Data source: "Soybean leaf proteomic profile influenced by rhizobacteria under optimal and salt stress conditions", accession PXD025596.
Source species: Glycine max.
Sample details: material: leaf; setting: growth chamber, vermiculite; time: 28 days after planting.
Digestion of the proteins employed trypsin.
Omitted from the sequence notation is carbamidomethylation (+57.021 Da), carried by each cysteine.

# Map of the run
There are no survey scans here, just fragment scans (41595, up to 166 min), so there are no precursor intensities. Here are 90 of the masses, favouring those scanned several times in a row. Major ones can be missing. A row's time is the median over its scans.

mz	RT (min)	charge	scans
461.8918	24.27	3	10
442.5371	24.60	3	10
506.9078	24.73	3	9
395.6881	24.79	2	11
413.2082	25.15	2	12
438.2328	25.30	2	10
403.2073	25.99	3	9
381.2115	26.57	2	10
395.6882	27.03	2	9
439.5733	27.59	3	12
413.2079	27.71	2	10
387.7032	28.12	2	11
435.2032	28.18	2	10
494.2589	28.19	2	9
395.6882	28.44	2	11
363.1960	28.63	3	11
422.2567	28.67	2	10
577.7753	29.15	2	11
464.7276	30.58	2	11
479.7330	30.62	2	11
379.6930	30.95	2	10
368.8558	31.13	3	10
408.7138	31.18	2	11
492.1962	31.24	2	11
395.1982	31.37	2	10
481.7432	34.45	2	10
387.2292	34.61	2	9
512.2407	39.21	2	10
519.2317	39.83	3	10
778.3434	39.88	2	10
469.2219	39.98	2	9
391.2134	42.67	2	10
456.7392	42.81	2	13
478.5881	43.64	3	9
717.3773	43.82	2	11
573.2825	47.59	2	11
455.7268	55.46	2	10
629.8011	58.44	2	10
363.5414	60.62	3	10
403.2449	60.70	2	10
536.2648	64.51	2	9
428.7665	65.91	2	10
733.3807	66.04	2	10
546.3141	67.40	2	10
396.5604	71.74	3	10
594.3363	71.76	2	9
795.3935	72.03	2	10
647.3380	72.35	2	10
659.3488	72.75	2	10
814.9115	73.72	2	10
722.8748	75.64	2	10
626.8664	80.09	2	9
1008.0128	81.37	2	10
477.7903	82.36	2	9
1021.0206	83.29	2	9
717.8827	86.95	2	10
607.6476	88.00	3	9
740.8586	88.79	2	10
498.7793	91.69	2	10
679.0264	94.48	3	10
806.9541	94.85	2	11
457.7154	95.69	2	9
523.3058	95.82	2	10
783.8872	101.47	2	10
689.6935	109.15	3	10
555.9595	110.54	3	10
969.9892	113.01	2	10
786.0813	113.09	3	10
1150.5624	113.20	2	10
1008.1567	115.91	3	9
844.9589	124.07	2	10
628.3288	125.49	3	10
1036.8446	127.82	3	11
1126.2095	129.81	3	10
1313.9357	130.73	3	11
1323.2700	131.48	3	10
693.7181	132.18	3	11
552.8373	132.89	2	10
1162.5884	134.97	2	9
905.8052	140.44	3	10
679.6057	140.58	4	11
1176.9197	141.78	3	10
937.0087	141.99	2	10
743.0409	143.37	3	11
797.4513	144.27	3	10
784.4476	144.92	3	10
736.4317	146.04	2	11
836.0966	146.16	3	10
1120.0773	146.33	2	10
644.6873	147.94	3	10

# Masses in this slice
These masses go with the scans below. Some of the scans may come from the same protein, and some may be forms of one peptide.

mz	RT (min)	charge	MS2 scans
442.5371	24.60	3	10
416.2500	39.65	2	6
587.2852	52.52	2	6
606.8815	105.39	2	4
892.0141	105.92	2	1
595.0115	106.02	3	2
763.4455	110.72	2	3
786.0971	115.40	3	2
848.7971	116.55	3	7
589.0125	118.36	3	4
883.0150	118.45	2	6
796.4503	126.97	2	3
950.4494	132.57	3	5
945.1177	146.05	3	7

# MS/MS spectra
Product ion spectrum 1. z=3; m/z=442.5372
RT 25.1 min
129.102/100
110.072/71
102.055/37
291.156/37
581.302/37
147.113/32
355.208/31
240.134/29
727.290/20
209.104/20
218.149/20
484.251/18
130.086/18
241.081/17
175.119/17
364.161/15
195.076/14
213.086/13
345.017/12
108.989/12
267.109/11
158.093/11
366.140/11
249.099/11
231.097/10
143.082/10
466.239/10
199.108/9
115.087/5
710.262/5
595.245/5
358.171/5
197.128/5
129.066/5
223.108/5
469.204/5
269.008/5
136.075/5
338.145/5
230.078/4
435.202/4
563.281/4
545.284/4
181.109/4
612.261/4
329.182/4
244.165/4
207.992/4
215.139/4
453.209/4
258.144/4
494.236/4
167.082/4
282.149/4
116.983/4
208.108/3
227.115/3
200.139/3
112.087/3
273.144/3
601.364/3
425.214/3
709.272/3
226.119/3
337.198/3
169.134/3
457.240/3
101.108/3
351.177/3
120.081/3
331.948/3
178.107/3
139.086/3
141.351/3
Best candidate: EEEKNDPEHAK [secure]
From: Phosphoglycerate kinase (LOC100795933, I1KTX8)
Fragment annotation: 129.102 -> y1-H2O; 110.072 -> imm. H; 102.055 -> a1; 291.156 -> y5(2+); 581.302 -> y5; 147.113 -> y1; 355.208 -> y3; 240.134 -> int EK-H2O; 727.290 -> b6-H2O; 209.104 -> int HA; 218.149 -> y2; 484.251 -> y4; 130.086 -> y1-NH3; 241.081 -> b2-H2O; 364.161 -> int PEH; 213.086 -> int DP; 267.109 -> int EH; 249.099 -> int EH-H2O; 231.097 -> a2; 466.239 -> y4-H2O; 358.171 -> int KND; 338.145 -> int EHA; 230.078 -> int ND; 181.109 -> int HA-CO; 612.261 -> b5-H2O; 258.144 -> int EK; 282.149 -> y5-H2O(2+); 200.139 -> y2-H2O; 337.198 -> y3-H2O; 101.108 -> imm. K; 178.107 -> y3(2+)

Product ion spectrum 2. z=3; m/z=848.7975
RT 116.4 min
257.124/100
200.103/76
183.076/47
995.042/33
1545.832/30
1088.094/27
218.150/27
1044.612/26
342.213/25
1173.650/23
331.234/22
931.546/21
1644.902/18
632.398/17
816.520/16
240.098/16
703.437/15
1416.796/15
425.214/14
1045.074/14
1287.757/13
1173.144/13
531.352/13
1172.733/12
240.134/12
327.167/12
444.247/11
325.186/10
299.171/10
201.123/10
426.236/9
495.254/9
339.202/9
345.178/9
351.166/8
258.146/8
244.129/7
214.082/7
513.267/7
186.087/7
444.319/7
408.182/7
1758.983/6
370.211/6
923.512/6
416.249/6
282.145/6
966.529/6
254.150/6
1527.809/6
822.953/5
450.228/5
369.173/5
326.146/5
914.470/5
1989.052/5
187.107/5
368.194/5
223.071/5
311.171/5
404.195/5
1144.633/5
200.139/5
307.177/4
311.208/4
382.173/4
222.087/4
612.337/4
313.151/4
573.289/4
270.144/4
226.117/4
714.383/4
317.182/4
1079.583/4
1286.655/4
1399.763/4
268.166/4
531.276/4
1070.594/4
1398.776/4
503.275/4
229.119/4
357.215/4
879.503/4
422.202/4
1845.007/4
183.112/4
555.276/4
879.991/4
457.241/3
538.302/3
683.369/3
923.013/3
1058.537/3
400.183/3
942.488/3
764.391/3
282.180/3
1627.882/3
Best candidate: AQGLSVGSSLVEEDKLDLATSLLAK [secure]
From: Phosphoglycerate kinase (LOC100795933, I1KTX8)
Fragment annotation: 257.124 -> b3; 200.103 -> b2; 183.076 -> b2-NH3; 995.042 -> y19(2+); 1545.832 -> y14; 1088.094 -> y21(2+); 218.150 -> y2; 342.213 -> a4; 1173.650 -> y23(2+)+i; 331.234 -> y3; 931.546 -> y9; 1644.902 -> y15; 632.398 -> y6; 816.520 -> y8; 240.098 -> b3-NH3; 703.437 -> y7; 1416.796 -> y13; 1287.757 -> y12; 1173.144 -> y23(2+); 531.352 -> y5; 1172.733 -> y11; 240.134 -> int GLS-H2O; 299.171 -> int QGL; 201.123 -> y2-NH3; 345.178 -> int GSSL; 258.146 -> int GLS; 244.129 -> int DK; 186.087 -> int QG; 444.319 -> y4; 370.211 -> b4; 923.512 -> y17(2+)+i; 966.529 -> y18(2+); 1527.809 -> y14-H2O; 822.953 -> y15(2+); 1989.052 -> y19; 187.107 -> int SV; 1144.633 -> y22(2+); 200.139 -> y2-H2O; 1079.583 -> y21-NH3(2+); 1399.763 -> y13-NH3; 1398.776 -> y13-H2O; 229.119 -> int VE; 357.215 -> int DKL; 879.503 -> y16(2+); 1845.007 -> y17; 457.241 -> b5; 538.302 -> b6-H2O; 923.013 -> y17(2+); 1627.882 -> y15-NH3

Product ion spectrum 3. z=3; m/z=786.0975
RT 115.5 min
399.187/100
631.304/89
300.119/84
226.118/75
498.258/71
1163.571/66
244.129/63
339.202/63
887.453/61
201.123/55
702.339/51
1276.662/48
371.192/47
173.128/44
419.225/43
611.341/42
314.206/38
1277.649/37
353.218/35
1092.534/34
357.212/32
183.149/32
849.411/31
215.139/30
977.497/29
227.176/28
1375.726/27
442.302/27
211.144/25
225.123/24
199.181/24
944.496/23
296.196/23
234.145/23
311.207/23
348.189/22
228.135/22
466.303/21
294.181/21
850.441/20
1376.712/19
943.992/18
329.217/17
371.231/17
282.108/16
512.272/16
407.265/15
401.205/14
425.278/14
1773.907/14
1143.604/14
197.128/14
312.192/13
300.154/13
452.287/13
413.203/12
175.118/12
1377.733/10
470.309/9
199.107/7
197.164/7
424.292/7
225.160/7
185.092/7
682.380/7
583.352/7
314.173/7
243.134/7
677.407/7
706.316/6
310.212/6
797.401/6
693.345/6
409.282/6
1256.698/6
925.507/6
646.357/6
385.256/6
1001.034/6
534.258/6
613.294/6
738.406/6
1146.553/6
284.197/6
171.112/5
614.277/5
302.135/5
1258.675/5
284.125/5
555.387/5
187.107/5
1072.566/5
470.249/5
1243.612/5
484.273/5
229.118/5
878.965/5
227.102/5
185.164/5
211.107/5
Best candidate: GVSLLLPSDVVIADKFAPDANSK [secure]
From: Phosphoglycerate kinase (LOC100795933, I1KTX8)
Fragment annotation: 399.187 -> int PSDV; 631.304 -> y6; 300.119 -> int PSD; 226.118 -> b3-H2O; 498.258 -> int PSDVV; 1163.571 -> y11; 244.129 -> b3; 339.202 -> b4-H2O; 887.453 -> y17(2+); 702.339 -> y7; 1276.662 -> y12; 419.225 -> y4; 611.341 -> int PSDVVI; 314.206 -> int SLL; 1092.534 -> y10; 357.212 -> b4; 849.411 -> y8; 977.497 -> y9; 1375.726 -> y13; 944.496 -> y18(2+)+i; 296.196 -> int SLL-H2O; 234.145 -> y2; 348.189 -> y3; 943.992 -> y18(2+); 329.217 -> a4; 282.108 -> int PSD-H2O; 401.205 -> int SDVV; 1773.907 -> y17; 300.154 -> int IAD; 452.287 -> b5-H2O; 413.203 -> int LPSD; 314.173 -> int DVV; 534.258 -> y5; 613.294 -> y6-H2O; 1146.553 -> y11-NH3; 284.197 -> int VIA; 614.277 -> y6-NH3; 302.135 -> int SDV; 284.125 -> int APD

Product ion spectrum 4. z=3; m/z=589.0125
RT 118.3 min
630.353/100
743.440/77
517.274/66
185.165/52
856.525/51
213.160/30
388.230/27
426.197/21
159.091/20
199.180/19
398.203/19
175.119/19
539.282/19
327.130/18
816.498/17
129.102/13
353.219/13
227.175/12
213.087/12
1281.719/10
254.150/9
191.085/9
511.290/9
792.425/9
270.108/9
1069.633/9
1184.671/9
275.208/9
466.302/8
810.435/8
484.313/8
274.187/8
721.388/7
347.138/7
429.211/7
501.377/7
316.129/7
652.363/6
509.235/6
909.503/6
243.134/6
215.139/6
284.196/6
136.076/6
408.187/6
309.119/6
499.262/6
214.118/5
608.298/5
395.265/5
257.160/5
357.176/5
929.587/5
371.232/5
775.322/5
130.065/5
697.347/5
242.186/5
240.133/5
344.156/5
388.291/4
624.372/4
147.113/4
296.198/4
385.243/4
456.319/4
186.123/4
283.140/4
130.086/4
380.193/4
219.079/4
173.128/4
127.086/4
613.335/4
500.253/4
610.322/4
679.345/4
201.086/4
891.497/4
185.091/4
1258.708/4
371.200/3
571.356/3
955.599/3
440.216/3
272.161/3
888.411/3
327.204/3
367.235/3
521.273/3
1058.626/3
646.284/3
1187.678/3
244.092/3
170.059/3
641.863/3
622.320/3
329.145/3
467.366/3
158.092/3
Best candidate: LVASLPDGGVLLLENVR [secure]
From: Phosphoglycerate kinase (LOC100795933, I1KTX8)
Fragment annotation: 630.353 -> y5; 743.440 -> y6; 517.274 -> y4; 185.165 -> a2; 856.525 -> y7; 213.160 -> b2; 388.230 -> y3; 426.197 -> int PDGGV; 199.180 -> int LL-CO; 175.119 -> y1; 539.282 -> int PDGGVL; 327.130 -> int PDGG; 353.219 -> b4-H2O; 227.175 -> int LL; 213.087 -> int PD; 1281.719 -> y12; 254.150 -> int ASL-H2O; 792.425 -> b9-H2O; 270.108 -> int PDG; 1069.633 -> y10; 1184.671 -> y11; 466.302 -> b5-H2O; 810.435 -> b9; 484.313 -> b5; 274.187 -> y2; 909.503 -> b10; 243.134 -> int LE; 215.139 -> int LE-CO; 284.196 -> b3; 499.262 -> y4-H2O; 214.118 -> int NV; 257.160 -> y2-NH3; 357.176 -> int LEN; 371.232 -> b4; 456.319 -> a5; 186.123 -> int NV-CO; 613.335 -> y5-NH3; 891.497 -> b10-H2O; 185.091 -> int PD-CO; 371.200 -> y3-NH3; 955.599 -> y8; 272.161 -> int ASL; 327.204 -> int GGVL; 244.092 -> int EN; 329.145 -> int DGGV; 158.092 -> y1-NH3
Likely interfering peptide: M(+15.99)AQYAEELWELLKK, 3+, precursor 589.97. Ions: 147.113 -> y1; 219.079 -> b2; 275.208 -> y2; 347.138 -> b3; 388.291 -> y3; 501.377 -> y4; 816.498 -> y6; 929.587 -> y7; 1058.626 -> y8; 1258.708 -> y10

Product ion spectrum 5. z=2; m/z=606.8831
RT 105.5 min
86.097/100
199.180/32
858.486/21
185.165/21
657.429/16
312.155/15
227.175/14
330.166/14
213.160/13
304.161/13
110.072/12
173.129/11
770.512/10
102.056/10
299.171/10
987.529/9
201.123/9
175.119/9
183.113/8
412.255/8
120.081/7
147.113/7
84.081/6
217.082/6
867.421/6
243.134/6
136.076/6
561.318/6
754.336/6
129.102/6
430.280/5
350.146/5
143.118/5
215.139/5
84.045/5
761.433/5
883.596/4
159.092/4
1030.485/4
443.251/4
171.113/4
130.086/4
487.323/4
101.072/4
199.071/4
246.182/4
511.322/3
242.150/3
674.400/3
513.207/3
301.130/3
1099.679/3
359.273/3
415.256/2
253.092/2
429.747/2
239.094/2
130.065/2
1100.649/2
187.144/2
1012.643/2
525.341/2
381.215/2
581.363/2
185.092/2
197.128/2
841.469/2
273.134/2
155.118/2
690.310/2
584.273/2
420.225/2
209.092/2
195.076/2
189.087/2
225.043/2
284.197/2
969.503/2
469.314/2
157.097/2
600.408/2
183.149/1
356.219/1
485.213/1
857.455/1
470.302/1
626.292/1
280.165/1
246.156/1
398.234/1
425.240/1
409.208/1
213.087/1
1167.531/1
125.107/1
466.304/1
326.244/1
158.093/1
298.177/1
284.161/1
Best candidate: LSELIGIQIVK [secure]
From: Phosphoglycerate kinase (LOC100795933, I1KTX8)
Fragment annotation: 86.097 -> imm. L/I; 657.429 -> y6; 312.155 -> b3-H2O; 330.166 -> b3; 173.129 -> a2; 770.512 -> y7; 102.056 -> imm. E; 299.171 -> int GIQ; 201.123 -> b2; 183.113 -> b2-H2O; 412.255 -> int IGIQ; 147.113 -> y1; 84.081 -> imm. K-NH3; 129.102 -> y1-H2O; 84.045 -> imm. E-H2O; 883.596 -> y8; 443.251 -> b4; 130.086 -> y1-NH3; 487.323 -> y4; 101.072 -> imm. Q; 246.182 -> y2; 1099.679 -> y10; 415.256 -> a4; 1012.643 -> y9; 284.197 -> int LIG; 469.314 -> y4-H2O; 600.408 -> y5; 356.219 -> int ELI; 470.302 -> y4-NH3; 425.240 -> b4-H2O

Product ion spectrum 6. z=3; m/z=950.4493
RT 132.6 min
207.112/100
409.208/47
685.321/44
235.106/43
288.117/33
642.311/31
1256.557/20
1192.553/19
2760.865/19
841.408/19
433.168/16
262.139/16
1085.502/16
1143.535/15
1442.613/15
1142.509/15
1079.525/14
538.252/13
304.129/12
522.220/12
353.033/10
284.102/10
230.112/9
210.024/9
Best candidate: SFSEALDTTQTIIWNGPM(+15.99)GVFEFDK [probable]
From: Phosphoglycerate kinase (LOC100795933, I1KTX8)
Fragment annotation: 207.112 -> a2; 409.208 -> y3; 685.321 -> y5; 235.106 -> b2; 288.117 -> int SEA; 1256.557 -> y11; 841.408 -> y7; 433.168 -> b4-H2O; 262.139 -> y2; 1085.502 -> y9; 1442.613 -> y12; 1142.509 -> y10; 538.252 -> y4; 304.129 -> b3-H2O; 522.220 -> b5; 230.112 -> int TQ

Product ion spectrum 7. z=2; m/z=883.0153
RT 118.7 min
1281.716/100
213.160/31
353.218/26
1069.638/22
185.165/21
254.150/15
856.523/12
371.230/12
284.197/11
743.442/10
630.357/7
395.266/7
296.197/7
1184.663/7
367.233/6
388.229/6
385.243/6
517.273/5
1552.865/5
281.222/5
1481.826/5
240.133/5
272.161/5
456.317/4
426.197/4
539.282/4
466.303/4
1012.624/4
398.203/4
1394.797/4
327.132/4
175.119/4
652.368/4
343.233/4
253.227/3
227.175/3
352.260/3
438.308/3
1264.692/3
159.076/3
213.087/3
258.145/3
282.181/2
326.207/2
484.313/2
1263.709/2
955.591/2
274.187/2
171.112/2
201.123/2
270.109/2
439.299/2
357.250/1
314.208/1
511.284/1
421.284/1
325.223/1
Same neutral mass as scan 4, in a different charge state and at about the same time. Shared peaks include scan 4's y4, y5, y6, y7, y8, y10, y11 and y12.
Best candidate: LVASLPDGGVLLLENVR [secure]
From: Phosphoglycerate kinase (LOC100795933, I1KTX8)
Fragment annotation: 1281.716 -> y12; 213.160 -> b2; 353.218 -> b4-H2O; 1069.638 -> y10; 185.165 -> a2; 254.150 -> int ASL-H2O; 856.523 -> y7; 371.230 -> b4; 284.197 -> b3; 743.442 -> y6; 630.357 -> y5; 1184.663 -> y11; 388.229 -> y3; 517.273 -> y4; 1552.865 -> y15; 1481.826 -> y14; 240.133 -> int VAS-H2O; 272.161 -> int ASL; 456.317 -> a5; 426.197 -> int PDGGV; 539.282 -> int PDGGVL; 466.303 -> b5-H2O; 1012.624 -> y9; 1394.797 -> y13; 327.132 -> int PDGG; 175.119 -> y1; 343.233 -> a4; 227.175 -> int LL; 1264.692 -> y12-NH3; 159.076 -> int AS; 213.087 -> int PD; 258.145 -> int VAS; 484.313 -> b5; 1263.709 -> y12-H2O; 955.591 -> y8; 274.187 -> y2; 171.112 -> int VA; 201.123 -> int SL; 270.109 -> int PDG

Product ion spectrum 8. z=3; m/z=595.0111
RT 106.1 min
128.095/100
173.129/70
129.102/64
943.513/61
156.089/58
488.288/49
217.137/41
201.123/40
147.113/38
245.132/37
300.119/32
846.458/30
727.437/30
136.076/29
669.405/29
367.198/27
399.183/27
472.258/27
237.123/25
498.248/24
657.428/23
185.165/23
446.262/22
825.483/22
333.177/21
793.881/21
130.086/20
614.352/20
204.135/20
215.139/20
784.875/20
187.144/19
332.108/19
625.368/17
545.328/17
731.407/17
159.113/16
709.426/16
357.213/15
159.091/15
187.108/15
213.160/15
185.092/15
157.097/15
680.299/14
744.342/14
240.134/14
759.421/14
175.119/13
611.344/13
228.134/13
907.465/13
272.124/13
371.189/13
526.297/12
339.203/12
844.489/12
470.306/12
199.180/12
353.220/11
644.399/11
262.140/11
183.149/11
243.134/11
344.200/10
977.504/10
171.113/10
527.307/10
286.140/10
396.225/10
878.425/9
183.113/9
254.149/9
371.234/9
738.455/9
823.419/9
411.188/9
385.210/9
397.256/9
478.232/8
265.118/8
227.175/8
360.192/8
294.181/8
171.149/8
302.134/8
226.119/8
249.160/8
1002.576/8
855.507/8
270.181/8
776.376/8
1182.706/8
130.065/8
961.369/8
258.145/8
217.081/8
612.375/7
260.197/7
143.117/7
Best candidate: EKGVSLLLPSDVVIADK [probable]
From: Phosphoglycerate kinase (LOC100795933, I1KTX8)
Fragment annotation: 129.102 -> y1-H2O; 943.513 -> y9; 147.113 -> y1; 300.119 -> int PSD; 846.458 -> y8; 727.437 -> b7; 472.258 -> y9(2+); 446.262 -> y4; 333.177 -> y3; 130.086 -> y1-NH3; 614.352 -> b6; 545.328 -> y5; 709.426 -> b7-H2O; 357.213 -> int GVSL; 240.134 -> b2-H2O; 759.421 -> y7; 611.344 -> b12-NH3(2+); 644.399 -> y6; 262.140 -> y2; 396.225 -> b4-H2O; 302.134 -> int SDV; 258.145 -> b2

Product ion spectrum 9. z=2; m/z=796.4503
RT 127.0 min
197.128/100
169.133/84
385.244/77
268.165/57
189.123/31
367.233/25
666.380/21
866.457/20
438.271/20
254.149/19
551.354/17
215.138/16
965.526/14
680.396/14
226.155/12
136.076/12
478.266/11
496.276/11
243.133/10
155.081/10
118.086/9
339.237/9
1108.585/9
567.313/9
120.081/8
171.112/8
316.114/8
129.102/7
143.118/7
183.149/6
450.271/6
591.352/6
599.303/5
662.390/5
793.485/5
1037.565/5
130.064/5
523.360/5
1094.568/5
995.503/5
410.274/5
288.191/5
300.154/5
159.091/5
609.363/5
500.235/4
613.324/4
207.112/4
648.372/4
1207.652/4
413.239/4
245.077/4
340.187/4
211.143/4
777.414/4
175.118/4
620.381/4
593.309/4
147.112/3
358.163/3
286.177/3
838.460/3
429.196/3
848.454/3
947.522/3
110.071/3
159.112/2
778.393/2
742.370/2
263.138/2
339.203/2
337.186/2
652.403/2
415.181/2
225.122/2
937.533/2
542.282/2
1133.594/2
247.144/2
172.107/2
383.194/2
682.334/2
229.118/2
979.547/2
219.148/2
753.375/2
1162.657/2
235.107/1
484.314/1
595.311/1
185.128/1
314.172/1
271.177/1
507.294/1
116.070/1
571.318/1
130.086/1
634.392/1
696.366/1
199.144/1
Best candidate: ELPGVLALDEAVPVAV [secure]
From: Phosphoglycerate kinase (LOC100795933, I1KTX8)
Fragment annotation: 385.244 -> y4; 268.165 -> int LPG; 189.123 -> y2; 367.233 -> y4-H2O; 666.380 -> y7-H2O; 438.271 -> int PGVLA; 254.149 -> int PGV; 551.354 -> int PGVLAL; 215.138 -> a2; 965.526 -> y10-H2O; 680.396 -> b7; 478.266 -> b5-H2O; 496.276 -> b5; 243.133 -> b2; 118.086 -> y1; 1108.585 -> b11; 171.112 -> y2-H2O; 316.114 -> int DEA; 591.352 -> b6-H2O; 662.390 -> b7-H2O; 793.485 -> b8; 288.191 -> y3; 300.154 -> int ALD; 609.363 -> b6; 1207.652 -> b12; 413.239 -> int LALD; 340.187 -> b3; 358.163 -> int LDE; 429.196 -> int ALDE; 652.403 -> a7; 415.181 -> int DEAV; 225.122 -> b2-H2O; 484.314 -> y5

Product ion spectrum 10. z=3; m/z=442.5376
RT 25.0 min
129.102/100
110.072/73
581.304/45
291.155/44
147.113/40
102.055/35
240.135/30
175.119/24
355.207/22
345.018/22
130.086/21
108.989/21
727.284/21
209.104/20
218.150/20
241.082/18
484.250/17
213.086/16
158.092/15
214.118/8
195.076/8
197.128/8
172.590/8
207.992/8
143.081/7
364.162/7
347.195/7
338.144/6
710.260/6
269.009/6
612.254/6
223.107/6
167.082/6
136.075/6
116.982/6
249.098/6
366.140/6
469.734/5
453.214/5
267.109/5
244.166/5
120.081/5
Same precursor as scan 1 and at about the same time. Shared peaks include scan 1's y1, y2, y3, y4, y5 and y5(2+).
Best candidate: EEEKNDPEHAK [secure]
From: Phosphoglycerate kinase (LOC100795933, I1KTX8)
Fragment annotation: 129.102 -> y1-H2O; 110.072 -> imm. H; 581.304 -> y5; 291.155 -> y5(2+); 147.113 -> y1; 102.055 -> a1; 355.207 -> y3; 130.086 -> y1-NH3; 727.284 -> b6-H2O; 209.104 -> int HA; 218.150 -> y2; 241.082 -> b2-H2O; 484.250 -> y4; 213.086 -> int DP; 364.162 -> int PEH; 338.144 -> int EHA; 249.098 -> int EH-H2O; 469.734 -> y8(2+); 267.109 -> int EH

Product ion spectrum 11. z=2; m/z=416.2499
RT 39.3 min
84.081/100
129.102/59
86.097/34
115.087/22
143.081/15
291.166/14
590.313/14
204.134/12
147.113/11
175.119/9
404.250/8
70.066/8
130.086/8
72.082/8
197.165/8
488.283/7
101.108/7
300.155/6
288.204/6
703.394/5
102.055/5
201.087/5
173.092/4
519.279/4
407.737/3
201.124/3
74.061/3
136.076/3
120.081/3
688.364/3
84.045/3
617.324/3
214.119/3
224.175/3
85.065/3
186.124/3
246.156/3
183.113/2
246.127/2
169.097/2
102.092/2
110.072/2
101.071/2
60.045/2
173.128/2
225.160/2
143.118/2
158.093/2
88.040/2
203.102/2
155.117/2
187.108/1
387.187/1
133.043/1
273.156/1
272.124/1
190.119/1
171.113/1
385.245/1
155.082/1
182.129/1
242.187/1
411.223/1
Best candidate: KLADLSGK [secure]
From: Phosphoglycerate kinase (LOC100795933, I1KTX8)
Fragment annotation: 84.081 -> imm. K-NH3; 129.102 -> y1-H2O; 86.097 -> imm. L/I; 291.166 -> y3; 590.313 -> y6; 204.134 -> y2; 147.113 -> y1; 404.250 -> y4; 130.086 -> y1-NH3; 101.108 -> a1; 300.155 -> int LAD; 703.394 -> y7; 519.279 -> y5; 407.737 -> p-NH3(2+); 224.175 -> b2-H2O; 186.124 -> y2-H2O; 60.045 -> imm. S; 225.160 -> b2-NH3; 88.040 -> imm. D; 187.108 -> y2-NH3; 387.187 -> int ADLS; 273.156 -> y3-H2O; 242.187 -> b2; 411.223 -> b4-NH3
Likely interfering peptide: AAAEAELR, 2+, precursor 415.72. Ions: 143.081 -> b2; 175.119 -> y1; 214.119 -> b3; 288.204 -> y2; 488.283 -> y4; 617.324 -> y5; 688.364 -> y6

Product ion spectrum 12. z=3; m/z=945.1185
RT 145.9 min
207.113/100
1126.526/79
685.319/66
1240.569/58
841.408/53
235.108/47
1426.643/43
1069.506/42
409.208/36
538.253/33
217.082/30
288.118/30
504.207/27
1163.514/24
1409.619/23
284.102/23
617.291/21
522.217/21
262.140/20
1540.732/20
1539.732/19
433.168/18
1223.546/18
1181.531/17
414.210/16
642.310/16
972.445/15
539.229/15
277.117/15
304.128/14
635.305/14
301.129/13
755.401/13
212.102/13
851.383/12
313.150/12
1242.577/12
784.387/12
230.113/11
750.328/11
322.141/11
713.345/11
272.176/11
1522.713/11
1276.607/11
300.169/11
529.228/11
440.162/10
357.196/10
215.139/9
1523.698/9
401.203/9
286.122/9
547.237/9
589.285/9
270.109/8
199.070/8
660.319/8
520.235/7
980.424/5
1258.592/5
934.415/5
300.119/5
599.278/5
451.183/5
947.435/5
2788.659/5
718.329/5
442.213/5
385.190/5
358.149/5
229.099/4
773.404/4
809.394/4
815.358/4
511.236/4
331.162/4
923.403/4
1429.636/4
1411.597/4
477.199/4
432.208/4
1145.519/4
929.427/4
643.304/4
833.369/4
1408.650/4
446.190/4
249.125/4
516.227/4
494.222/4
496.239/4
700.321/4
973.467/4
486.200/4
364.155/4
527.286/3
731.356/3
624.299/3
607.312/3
Compared with scan 6, the neutral mass is about 15.99 Da lighter. The peaks in common include scan 6's b2, b5, y2, y3, y4, y5 and y7. Shifted by that mass: that scan's y9 to 1069.506, y10 to 1126.526, y11 to 1240.569, y12 to 1426.643.
Best candidate: SFSEALDTTQTIIWNGPMGVFEFDK [secure]
From: Phosphoglycerate kinase (LOC100795933, I1KTX8)
Fragment annotation: 207.113 -> a2; 1126.526 -> y10; 685.319 -> y5; 1240.569 -> y11; 841.408 -> y7; 235.108 -> b2; 1426.643 -> y12; 1069.506 -> y9; 409.208 -> y3; 538.253 -> y4; 217.082 -> int SE; 288.118 -> int SEA; 504.207 -> b5-H2O; 1163.514 -> b11-H2O; 1409.619 -> y12-NH3; 617.291 -> b6-H2O; 522.217 -> b5; 262.140 -> y2; 1540.732 -> y13+i; 1539.732 -> y13; 433.168 -> b4-H2O; 1223.546 -> y11-NH3; 1181.531 -> b11; 972.445 -> y8; 277.117 -> int FE; 304.128 -> b3-H2O; 635.305 -> b6; 301.129 -> int WN; 212.102 -> int TQ-H2O; 851.383 -> b8; 313.150 -> int TTQ-H2O; 784.387 -> y6; 230.113 -> int TQ; 750.328 -> b7; 322.141 -> b3; 272.176 -> int IW-CO; 1522.713 -> y13-NH3; 1276.607 -> b12-H2O; 300.169 -> int IW; 215.139 -> int TI; 401.203 -> int SEAL; 286.122 -> int GPM; 270.109 -> int SEA-H2O; 199.070 -> int SE-H2O; 520.235 -> y4-H2O; 934.415 -> b9-H2O; 451.183 -> b4; 385.190 -> int PMGV; 358.149 -> int WNG; 229.099 -> int PM; 331.162 -> int TTQ; 432.208 -> int TTQT; 833.369 -> b8-H2O; 1408.650 -> y12-H2O; 446.190 -> int DTTQ; 249.125 -> int FE-CO; 494.222 -> a5; 607.312 -> a6

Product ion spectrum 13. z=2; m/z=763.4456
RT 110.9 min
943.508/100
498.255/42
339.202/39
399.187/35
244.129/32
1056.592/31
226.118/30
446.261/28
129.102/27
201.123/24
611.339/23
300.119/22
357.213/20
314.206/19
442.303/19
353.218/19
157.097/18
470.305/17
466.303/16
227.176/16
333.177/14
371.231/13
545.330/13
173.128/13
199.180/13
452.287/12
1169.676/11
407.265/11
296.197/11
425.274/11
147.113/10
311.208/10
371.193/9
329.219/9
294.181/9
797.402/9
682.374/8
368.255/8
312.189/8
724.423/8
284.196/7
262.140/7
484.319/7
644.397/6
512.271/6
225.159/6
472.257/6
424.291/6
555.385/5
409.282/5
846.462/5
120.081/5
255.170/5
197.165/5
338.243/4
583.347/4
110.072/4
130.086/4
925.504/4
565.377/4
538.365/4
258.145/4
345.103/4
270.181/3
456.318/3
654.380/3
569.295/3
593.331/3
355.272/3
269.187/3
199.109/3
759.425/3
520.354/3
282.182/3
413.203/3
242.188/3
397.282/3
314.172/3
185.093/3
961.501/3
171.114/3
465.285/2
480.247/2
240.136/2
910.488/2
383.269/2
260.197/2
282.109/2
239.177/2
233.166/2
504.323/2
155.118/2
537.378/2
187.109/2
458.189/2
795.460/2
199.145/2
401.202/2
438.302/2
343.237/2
Compared with scan 8, the neutral mass is about 257.13 Da lighter. Shared peaks include that scan's y3, y4, y5, y6, y7, y8, y9 and y9(2+). Moved by the same mass: scan 8's b6 to 357.213 (b4 here).
Best candidate: GVSLLLPSDVVIADK [secure]
From: Phosphoglycerate kinase (LOC100795933, I1KTX8)
Fragment annotation: 943.508 -> y9; 498.255 -> int PSDVV; 339.202 -> b4-H2O; 399.187 -> int PSDV; 244.129 -> b3; 1056.592 -> y10; 226.118 -> b3-H2O; 446.261 -> y4; 129.102 -> a2; 201.123 -> int SL; 611.339 -> int PSDVVI; 300.119 -> int PSD; 357.213 -> b4; 314.206 -> int SLL; 157.097 -> b2; 227.176 -> int LL; 333.177 -> y3; 545.330 -> y5; 173.128 -> int SL-CO; 199.180 -> int LL-CO; 452.287 -> b5-H2O; 1169.676 -> y11; 296.197 -> int SLL-H2O; 147.113 -> y1; 329.219 -> a4; 284.196 -> int VIA; 262.140 -> y2; 644.397 -> y6; 472.257 -> y9(2+); 846.462 -> y8; 130.086 -> y1-NH3; 925.504 -> y9-H2O; 759.425 -> y7; 413.203 -> int LPSD; 314.172 -> int DVV; 185.093 -> int PS; 282.109 -> int PSD-H2O; 187.109 -> int VS; 199.145 -> int VV; 401.202 -> int SDVV

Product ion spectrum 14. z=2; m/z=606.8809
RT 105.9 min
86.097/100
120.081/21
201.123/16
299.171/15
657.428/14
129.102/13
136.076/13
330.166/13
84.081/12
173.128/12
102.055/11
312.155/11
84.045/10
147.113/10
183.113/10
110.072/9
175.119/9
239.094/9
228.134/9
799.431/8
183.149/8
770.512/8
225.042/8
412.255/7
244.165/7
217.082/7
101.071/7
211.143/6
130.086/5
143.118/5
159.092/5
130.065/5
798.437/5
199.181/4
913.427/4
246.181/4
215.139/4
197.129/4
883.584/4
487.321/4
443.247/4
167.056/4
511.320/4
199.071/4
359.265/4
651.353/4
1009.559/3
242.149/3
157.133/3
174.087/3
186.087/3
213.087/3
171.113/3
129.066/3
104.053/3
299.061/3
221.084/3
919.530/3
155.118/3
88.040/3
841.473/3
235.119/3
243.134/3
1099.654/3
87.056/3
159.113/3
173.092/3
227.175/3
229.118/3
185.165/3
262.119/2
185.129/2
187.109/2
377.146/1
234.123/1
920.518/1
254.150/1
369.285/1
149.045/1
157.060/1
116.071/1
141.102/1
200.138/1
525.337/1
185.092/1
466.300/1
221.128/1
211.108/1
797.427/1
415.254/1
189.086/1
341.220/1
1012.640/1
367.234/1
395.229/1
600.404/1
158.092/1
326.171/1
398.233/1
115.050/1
The same precursor as scan 5 and at about the same time. Shared peaks include scan 5's b4, y1, y2, y4, y5, y6, y7 and y9.
Best candidate: LSELIGIQIVK [secure]
From: Phosphoglycerate kinase (LOC100795933, I1KTX8)
Fragment annotation: 86.097 -> imm. L/I; 201.123 -> b2; 299.171 -> int GIQ; 657.428 -> y6; 129.102 -> y1-H2O; 330.166 -> b3; 84.081 -> imm. K-NH3; 173.128 -> a2; 102.055 -> imm. E; 312.155 -> b3-H2O; 84.045 -> imm. E-H2O; 147.113 -> y1; 183.113 -> b2-H2O; 770.512 -> y7; 412.255 -> int IGIQ; 101.071 -> imm. Q; 130.086 -> y1-NH3; 246.181 -> y2; 487.321 -> y4; 443.247 -> b4; 359.265 -> y3; 415.254 -> a4; 341.220 -> int QIV; 1012.640 -> y9; 600.404 -> y5

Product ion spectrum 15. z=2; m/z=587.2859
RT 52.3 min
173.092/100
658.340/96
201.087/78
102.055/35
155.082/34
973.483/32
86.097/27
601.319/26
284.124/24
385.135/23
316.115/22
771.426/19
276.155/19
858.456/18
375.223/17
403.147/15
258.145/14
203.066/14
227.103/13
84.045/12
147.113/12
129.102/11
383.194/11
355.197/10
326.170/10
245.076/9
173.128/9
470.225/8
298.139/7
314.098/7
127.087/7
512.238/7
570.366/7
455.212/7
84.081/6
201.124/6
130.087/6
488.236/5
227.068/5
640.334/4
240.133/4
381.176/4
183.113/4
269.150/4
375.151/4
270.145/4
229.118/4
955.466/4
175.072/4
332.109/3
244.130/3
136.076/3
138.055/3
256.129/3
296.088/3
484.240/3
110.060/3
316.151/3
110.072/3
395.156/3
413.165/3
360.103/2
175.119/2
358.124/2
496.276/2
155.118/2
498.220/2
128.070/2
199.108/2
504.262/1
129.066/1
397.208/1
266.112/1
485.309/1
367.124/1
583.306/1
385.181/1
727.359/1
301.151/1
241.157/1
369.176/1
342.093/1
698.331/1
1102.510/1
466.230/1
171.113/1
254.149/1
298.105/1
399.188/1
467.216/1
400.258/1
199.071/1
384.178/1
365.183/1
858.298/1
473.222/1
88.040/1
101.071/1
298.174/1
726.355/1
Best candidate: AEDSIGPEVEK [secure]
From: Phosphoglycerate kinase (LOC100795933, I1KTX8)
Fragment annotation: 173.092 -> a2; 658.340 -> y6; 201.087 -> b2; 102.055 -> imm. E; 155.082 -> int GP; 973.483 -> y9; 86.097 -> imm. L/I; 601.319 -> y5; 284.124 -> int GPE; 385.135 -> b4-H2O; 316.115 -> b3; 771.426 -> y7; 276.155 -> y2; 858.456 -> y8; 375.223 -> y3; 403.147 -> b4; 258.145 -> y2-H2O; 203.066 -> int DS; 227.103 -> int PE; 84.045 -> imm. E-H2O; 147.113 -> y1; 129.102 -> y1-H2O; 383.194 -> int GPEV; 355.197 -> int SIGP; 326.170 -> int PEV; 245.076 -> int ED; 173.128 -> int SI-CO; 298.139 -> int DSI-H2O; 314.098 -> int EDS-H2O; 127.087 -> int GP-CO; 455.212 -> int PEVE; 84.081 -> imm. K-NH3; 201.124 -> int SI; 130.087 -> y1-NH3; 227.068 -> int ED-H2O; 640.334 -> y6-H2O; 183.113 -> int SI-H2O; 375.151 -> a4; 229.118 -> int EV; 955.466 -> y9-H2O; 175.072 -> int DS-CO; 332.109 -> int EDS; 316.151 -> int DSI; 498.220 -> b5-H2O; 199.108 -> int PE-CO; 504.262 -> y4; 397.208 -> int IGPE; 266.112 -> int GPE-H2O; 583.306 -> y5-H2O; 171.113 -> int IG; 298.105 -> b3-H2O; 88.040 -> imm. D

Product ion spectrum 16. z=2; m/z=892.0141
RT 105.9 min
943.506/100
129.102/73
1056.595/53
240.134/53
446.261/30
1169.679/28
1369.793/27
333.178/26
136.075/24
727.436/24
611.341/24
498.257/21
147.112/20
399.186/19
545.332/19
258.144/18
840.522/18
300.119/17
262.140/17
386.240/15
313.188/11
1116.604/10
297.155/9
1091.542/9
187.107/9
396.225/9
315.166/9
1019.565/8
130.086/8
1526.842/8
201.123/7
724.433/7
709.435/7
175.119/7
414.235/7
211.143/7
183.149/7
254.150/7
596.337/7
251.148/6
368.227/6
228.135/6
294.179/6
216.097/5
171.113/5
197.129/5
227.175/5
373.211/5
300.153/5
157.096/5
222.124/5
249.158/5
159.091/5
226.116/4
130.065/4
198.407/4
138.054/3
The same neutral mass as scan 8, in a different charge state and at about the same time. Recurring here: scan 8's b2, b7, y1, y2, y3, y4, y5 and y9.
Best candidate: EKGVSLLLPSDVVIADK [secure]
From: Phosphoglycerate kinase (LOC100795933, I1KTX8)
Fragment annotation: 943.506 -> y9; 129.102 -> y1-H2O; 1056.595 -> y10; 240.134 -> b2-H2O; 446.261 -> y4; 1169.679 -> y11; 1369.793 -> y13; 333.178 -> y3; 727.436 -> b7; 611.341 -> b12-NH3(2+); 498.257 -> int PSDVV; 147.112 -> y1; 399.186 -> int PSDV; 545.332 -> y5; 258.144 -> b2; 840.522 -> b8; 300.119 -> int PSD; 262.140 -> y2; 386.240 -> a4; 297.155 -> b3-H2O; 187.107 -> int VS; 396.225 -> b4-H2O; 315.166 -> b3; 130.086 -> y1-NH3; 201.123 -> int SL; 414.235 -> b4; 211.143 -> int LP; 183.149 -> int LP-CO; 596.337 -> b6-H2O; 227.175 -> int LL; 300.153 -> int IAD; 157.096 -> int GV

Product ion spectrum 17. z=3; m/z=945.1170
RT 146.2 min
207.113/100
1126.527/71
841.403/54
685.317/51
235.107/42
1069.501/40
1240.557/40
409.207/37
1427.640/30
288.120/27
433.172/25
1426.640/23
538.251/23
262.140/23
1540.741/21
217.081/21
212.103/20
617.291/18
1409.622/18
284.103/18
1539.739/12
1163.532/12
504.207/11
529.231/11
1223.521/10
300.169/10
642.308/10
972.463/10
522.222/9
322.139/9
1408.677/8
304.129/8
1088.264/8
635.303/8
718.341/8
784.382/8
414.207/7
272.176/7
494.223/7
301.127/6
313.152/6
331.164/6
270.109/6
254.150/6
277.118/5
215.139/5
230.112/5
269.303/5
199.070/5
The same precursor as scan 12 and at about the same time. The peaks in common include that scan's y6, y7, y8, y9, y10, y11, y12 and y13.
Best candidate: SFSEALDTTQTIIWNGPMGVFEFDK [secure]
From: Phosphoglycerate kinase (LOC100795933, I1KTX8)
Fragment annotation: 207.113 -> a2; 1126.527 -> y10; 841.403 -> y7; 685.317 -> y5; 235.107 -> b2; 1069.501 -> y9; 1240.557 -> y11; 409.207 -> y3; 1427.640 -> y12+i; 288.120 -> int SEA; 433.172 -> b4-H2O; 1426.640 -> y12; 538.251 -> y4; 262.140 -> y2; 1540.741 -> y13+i; 217.081 -> int SE; 212.103 -> int TQ-H2O; 617.291 -> b6-H2O; 1409.622 -> y12-NH3; 1539.739 -> y13; 1163.532 -> b11-H2O; 504.207 -> b5-H2O; 1223.521 -> y11-NH3; 300.169 -> int IW; 972.463 -> y8; 522.222 -> b5; 322.139 -> b3; 304.129 -> b3-H2O; 635.303 -> b6; 784.382 -> y6; 272.176 -> int IW-CO; 494.223 -> a5; 301.127 -> int WN; 313.152 -> int TTQ-H2O; 331.164 -> int TTQ; 270.109 -> int SEA-H2O; 277.118 -> int FE; 215.139 -> int TI; 230.112 -> int TQ; 199.070 -> int SE-H2O

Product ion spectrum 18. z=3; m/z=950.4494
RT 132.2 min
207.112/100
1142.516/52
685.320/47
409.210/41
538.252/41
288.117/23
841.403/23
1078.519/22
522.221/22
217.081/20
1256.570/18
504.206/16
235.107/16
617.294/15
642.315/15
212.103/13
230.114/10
Same precursor as scan 6 and at about the same time. The peaks in common include that scan's b2, b5, y3, y4, y5, y7, y10 and y11.
Best candidate: SFSEALDTTQTIIWNGPM(+15.99)GVFEFDK [probable]
From: Phosphoglycerate kinase (LOC100795933, I1KTX8)
Fragment annotation: 207.112 -> a2; 1142.516 -> y10; 685.320 -> y5; 409.210 -> y3; 538.252 -> y4; 841.403 -> y7; 1078.519 -> y10-CH4SO; 522.221 -> b5; 217.081 -> int SE; 1256.570 -> y11; 504.206 -> b5-H2O; 235.107 -> b2; 617.294 -> b6-H2O; 212.103 -> int TQ-H2O; 230.114 -> int TQ

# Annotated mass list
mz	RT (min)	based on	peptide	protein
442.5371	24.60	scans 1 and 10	EEEKNDPEHAK	Phosphoglycerate kinase (I1KTX8)
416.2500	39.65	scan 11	KLADLSGK	Phosphoglycerate kinase (I1KTX8)
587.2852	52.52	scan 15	AEDSIGPEVEK	Phosphoglycerate kinase (I1KTX8)
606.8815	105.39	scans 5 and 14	LSELIGIQIVK	Phosphoglycerate kinase (I1KTX8)
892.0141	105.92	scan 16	EKGVSLLLPSDVVIADK	Phosphoglycerate kinase (I1KTX8)
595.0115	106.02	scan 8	EKGVSLLLPSDVVIADK	Phosphoglycerate kinase (I1KTX8)
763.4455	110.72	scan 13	GVSLLLPSDVVIADK	Phosphoglycerate kinase (I1KTX8)
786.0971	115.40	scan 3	GVSLLLPSDVVIADKFAPDANSK	Phosphoglycerate kinase (I1KTX8)
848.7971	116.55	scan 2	AQGLSVGSSLVEEDKLDLATSLLAK	Phosphoglycerate kinase (I1KTX8)
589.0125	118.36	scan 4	LVASLPDGGVLLLENVR	Phosphoglycerate kinase (I1KTX8)
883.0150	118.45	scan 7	LVASLPDGGVLLLENVR	Phosphoglycerate kinase (I1KTX8)
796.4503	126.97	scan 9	ELPGVLALDEAVPVAV	Phosphoglycerate kinase (I1KTX8)
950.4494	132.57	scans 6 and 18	SFSEALDTTQTIIWNGPM(+15.99)GVFEFDK	Phosphoglycerate kinase (I1KTX8)
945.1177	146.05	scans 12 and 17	SFSEALDTTQTIIWNGPMGVFEFDK	Phosphoglycerate kinase (I1KTX8)

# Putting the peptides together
- Scans 1, 2, 3, 4, 5, 6, 7, 8, 9, 10, 11, 12, 13, 14, 15, 16, 17 and 18: 11 peptides of Phosphoglycerate kinase (LOC100795933, I1KTX8). These scans cover residues 163-201, 205-215, 312-336, 339-363, 386-410, 421-428 and 470-485 of its 485 residues.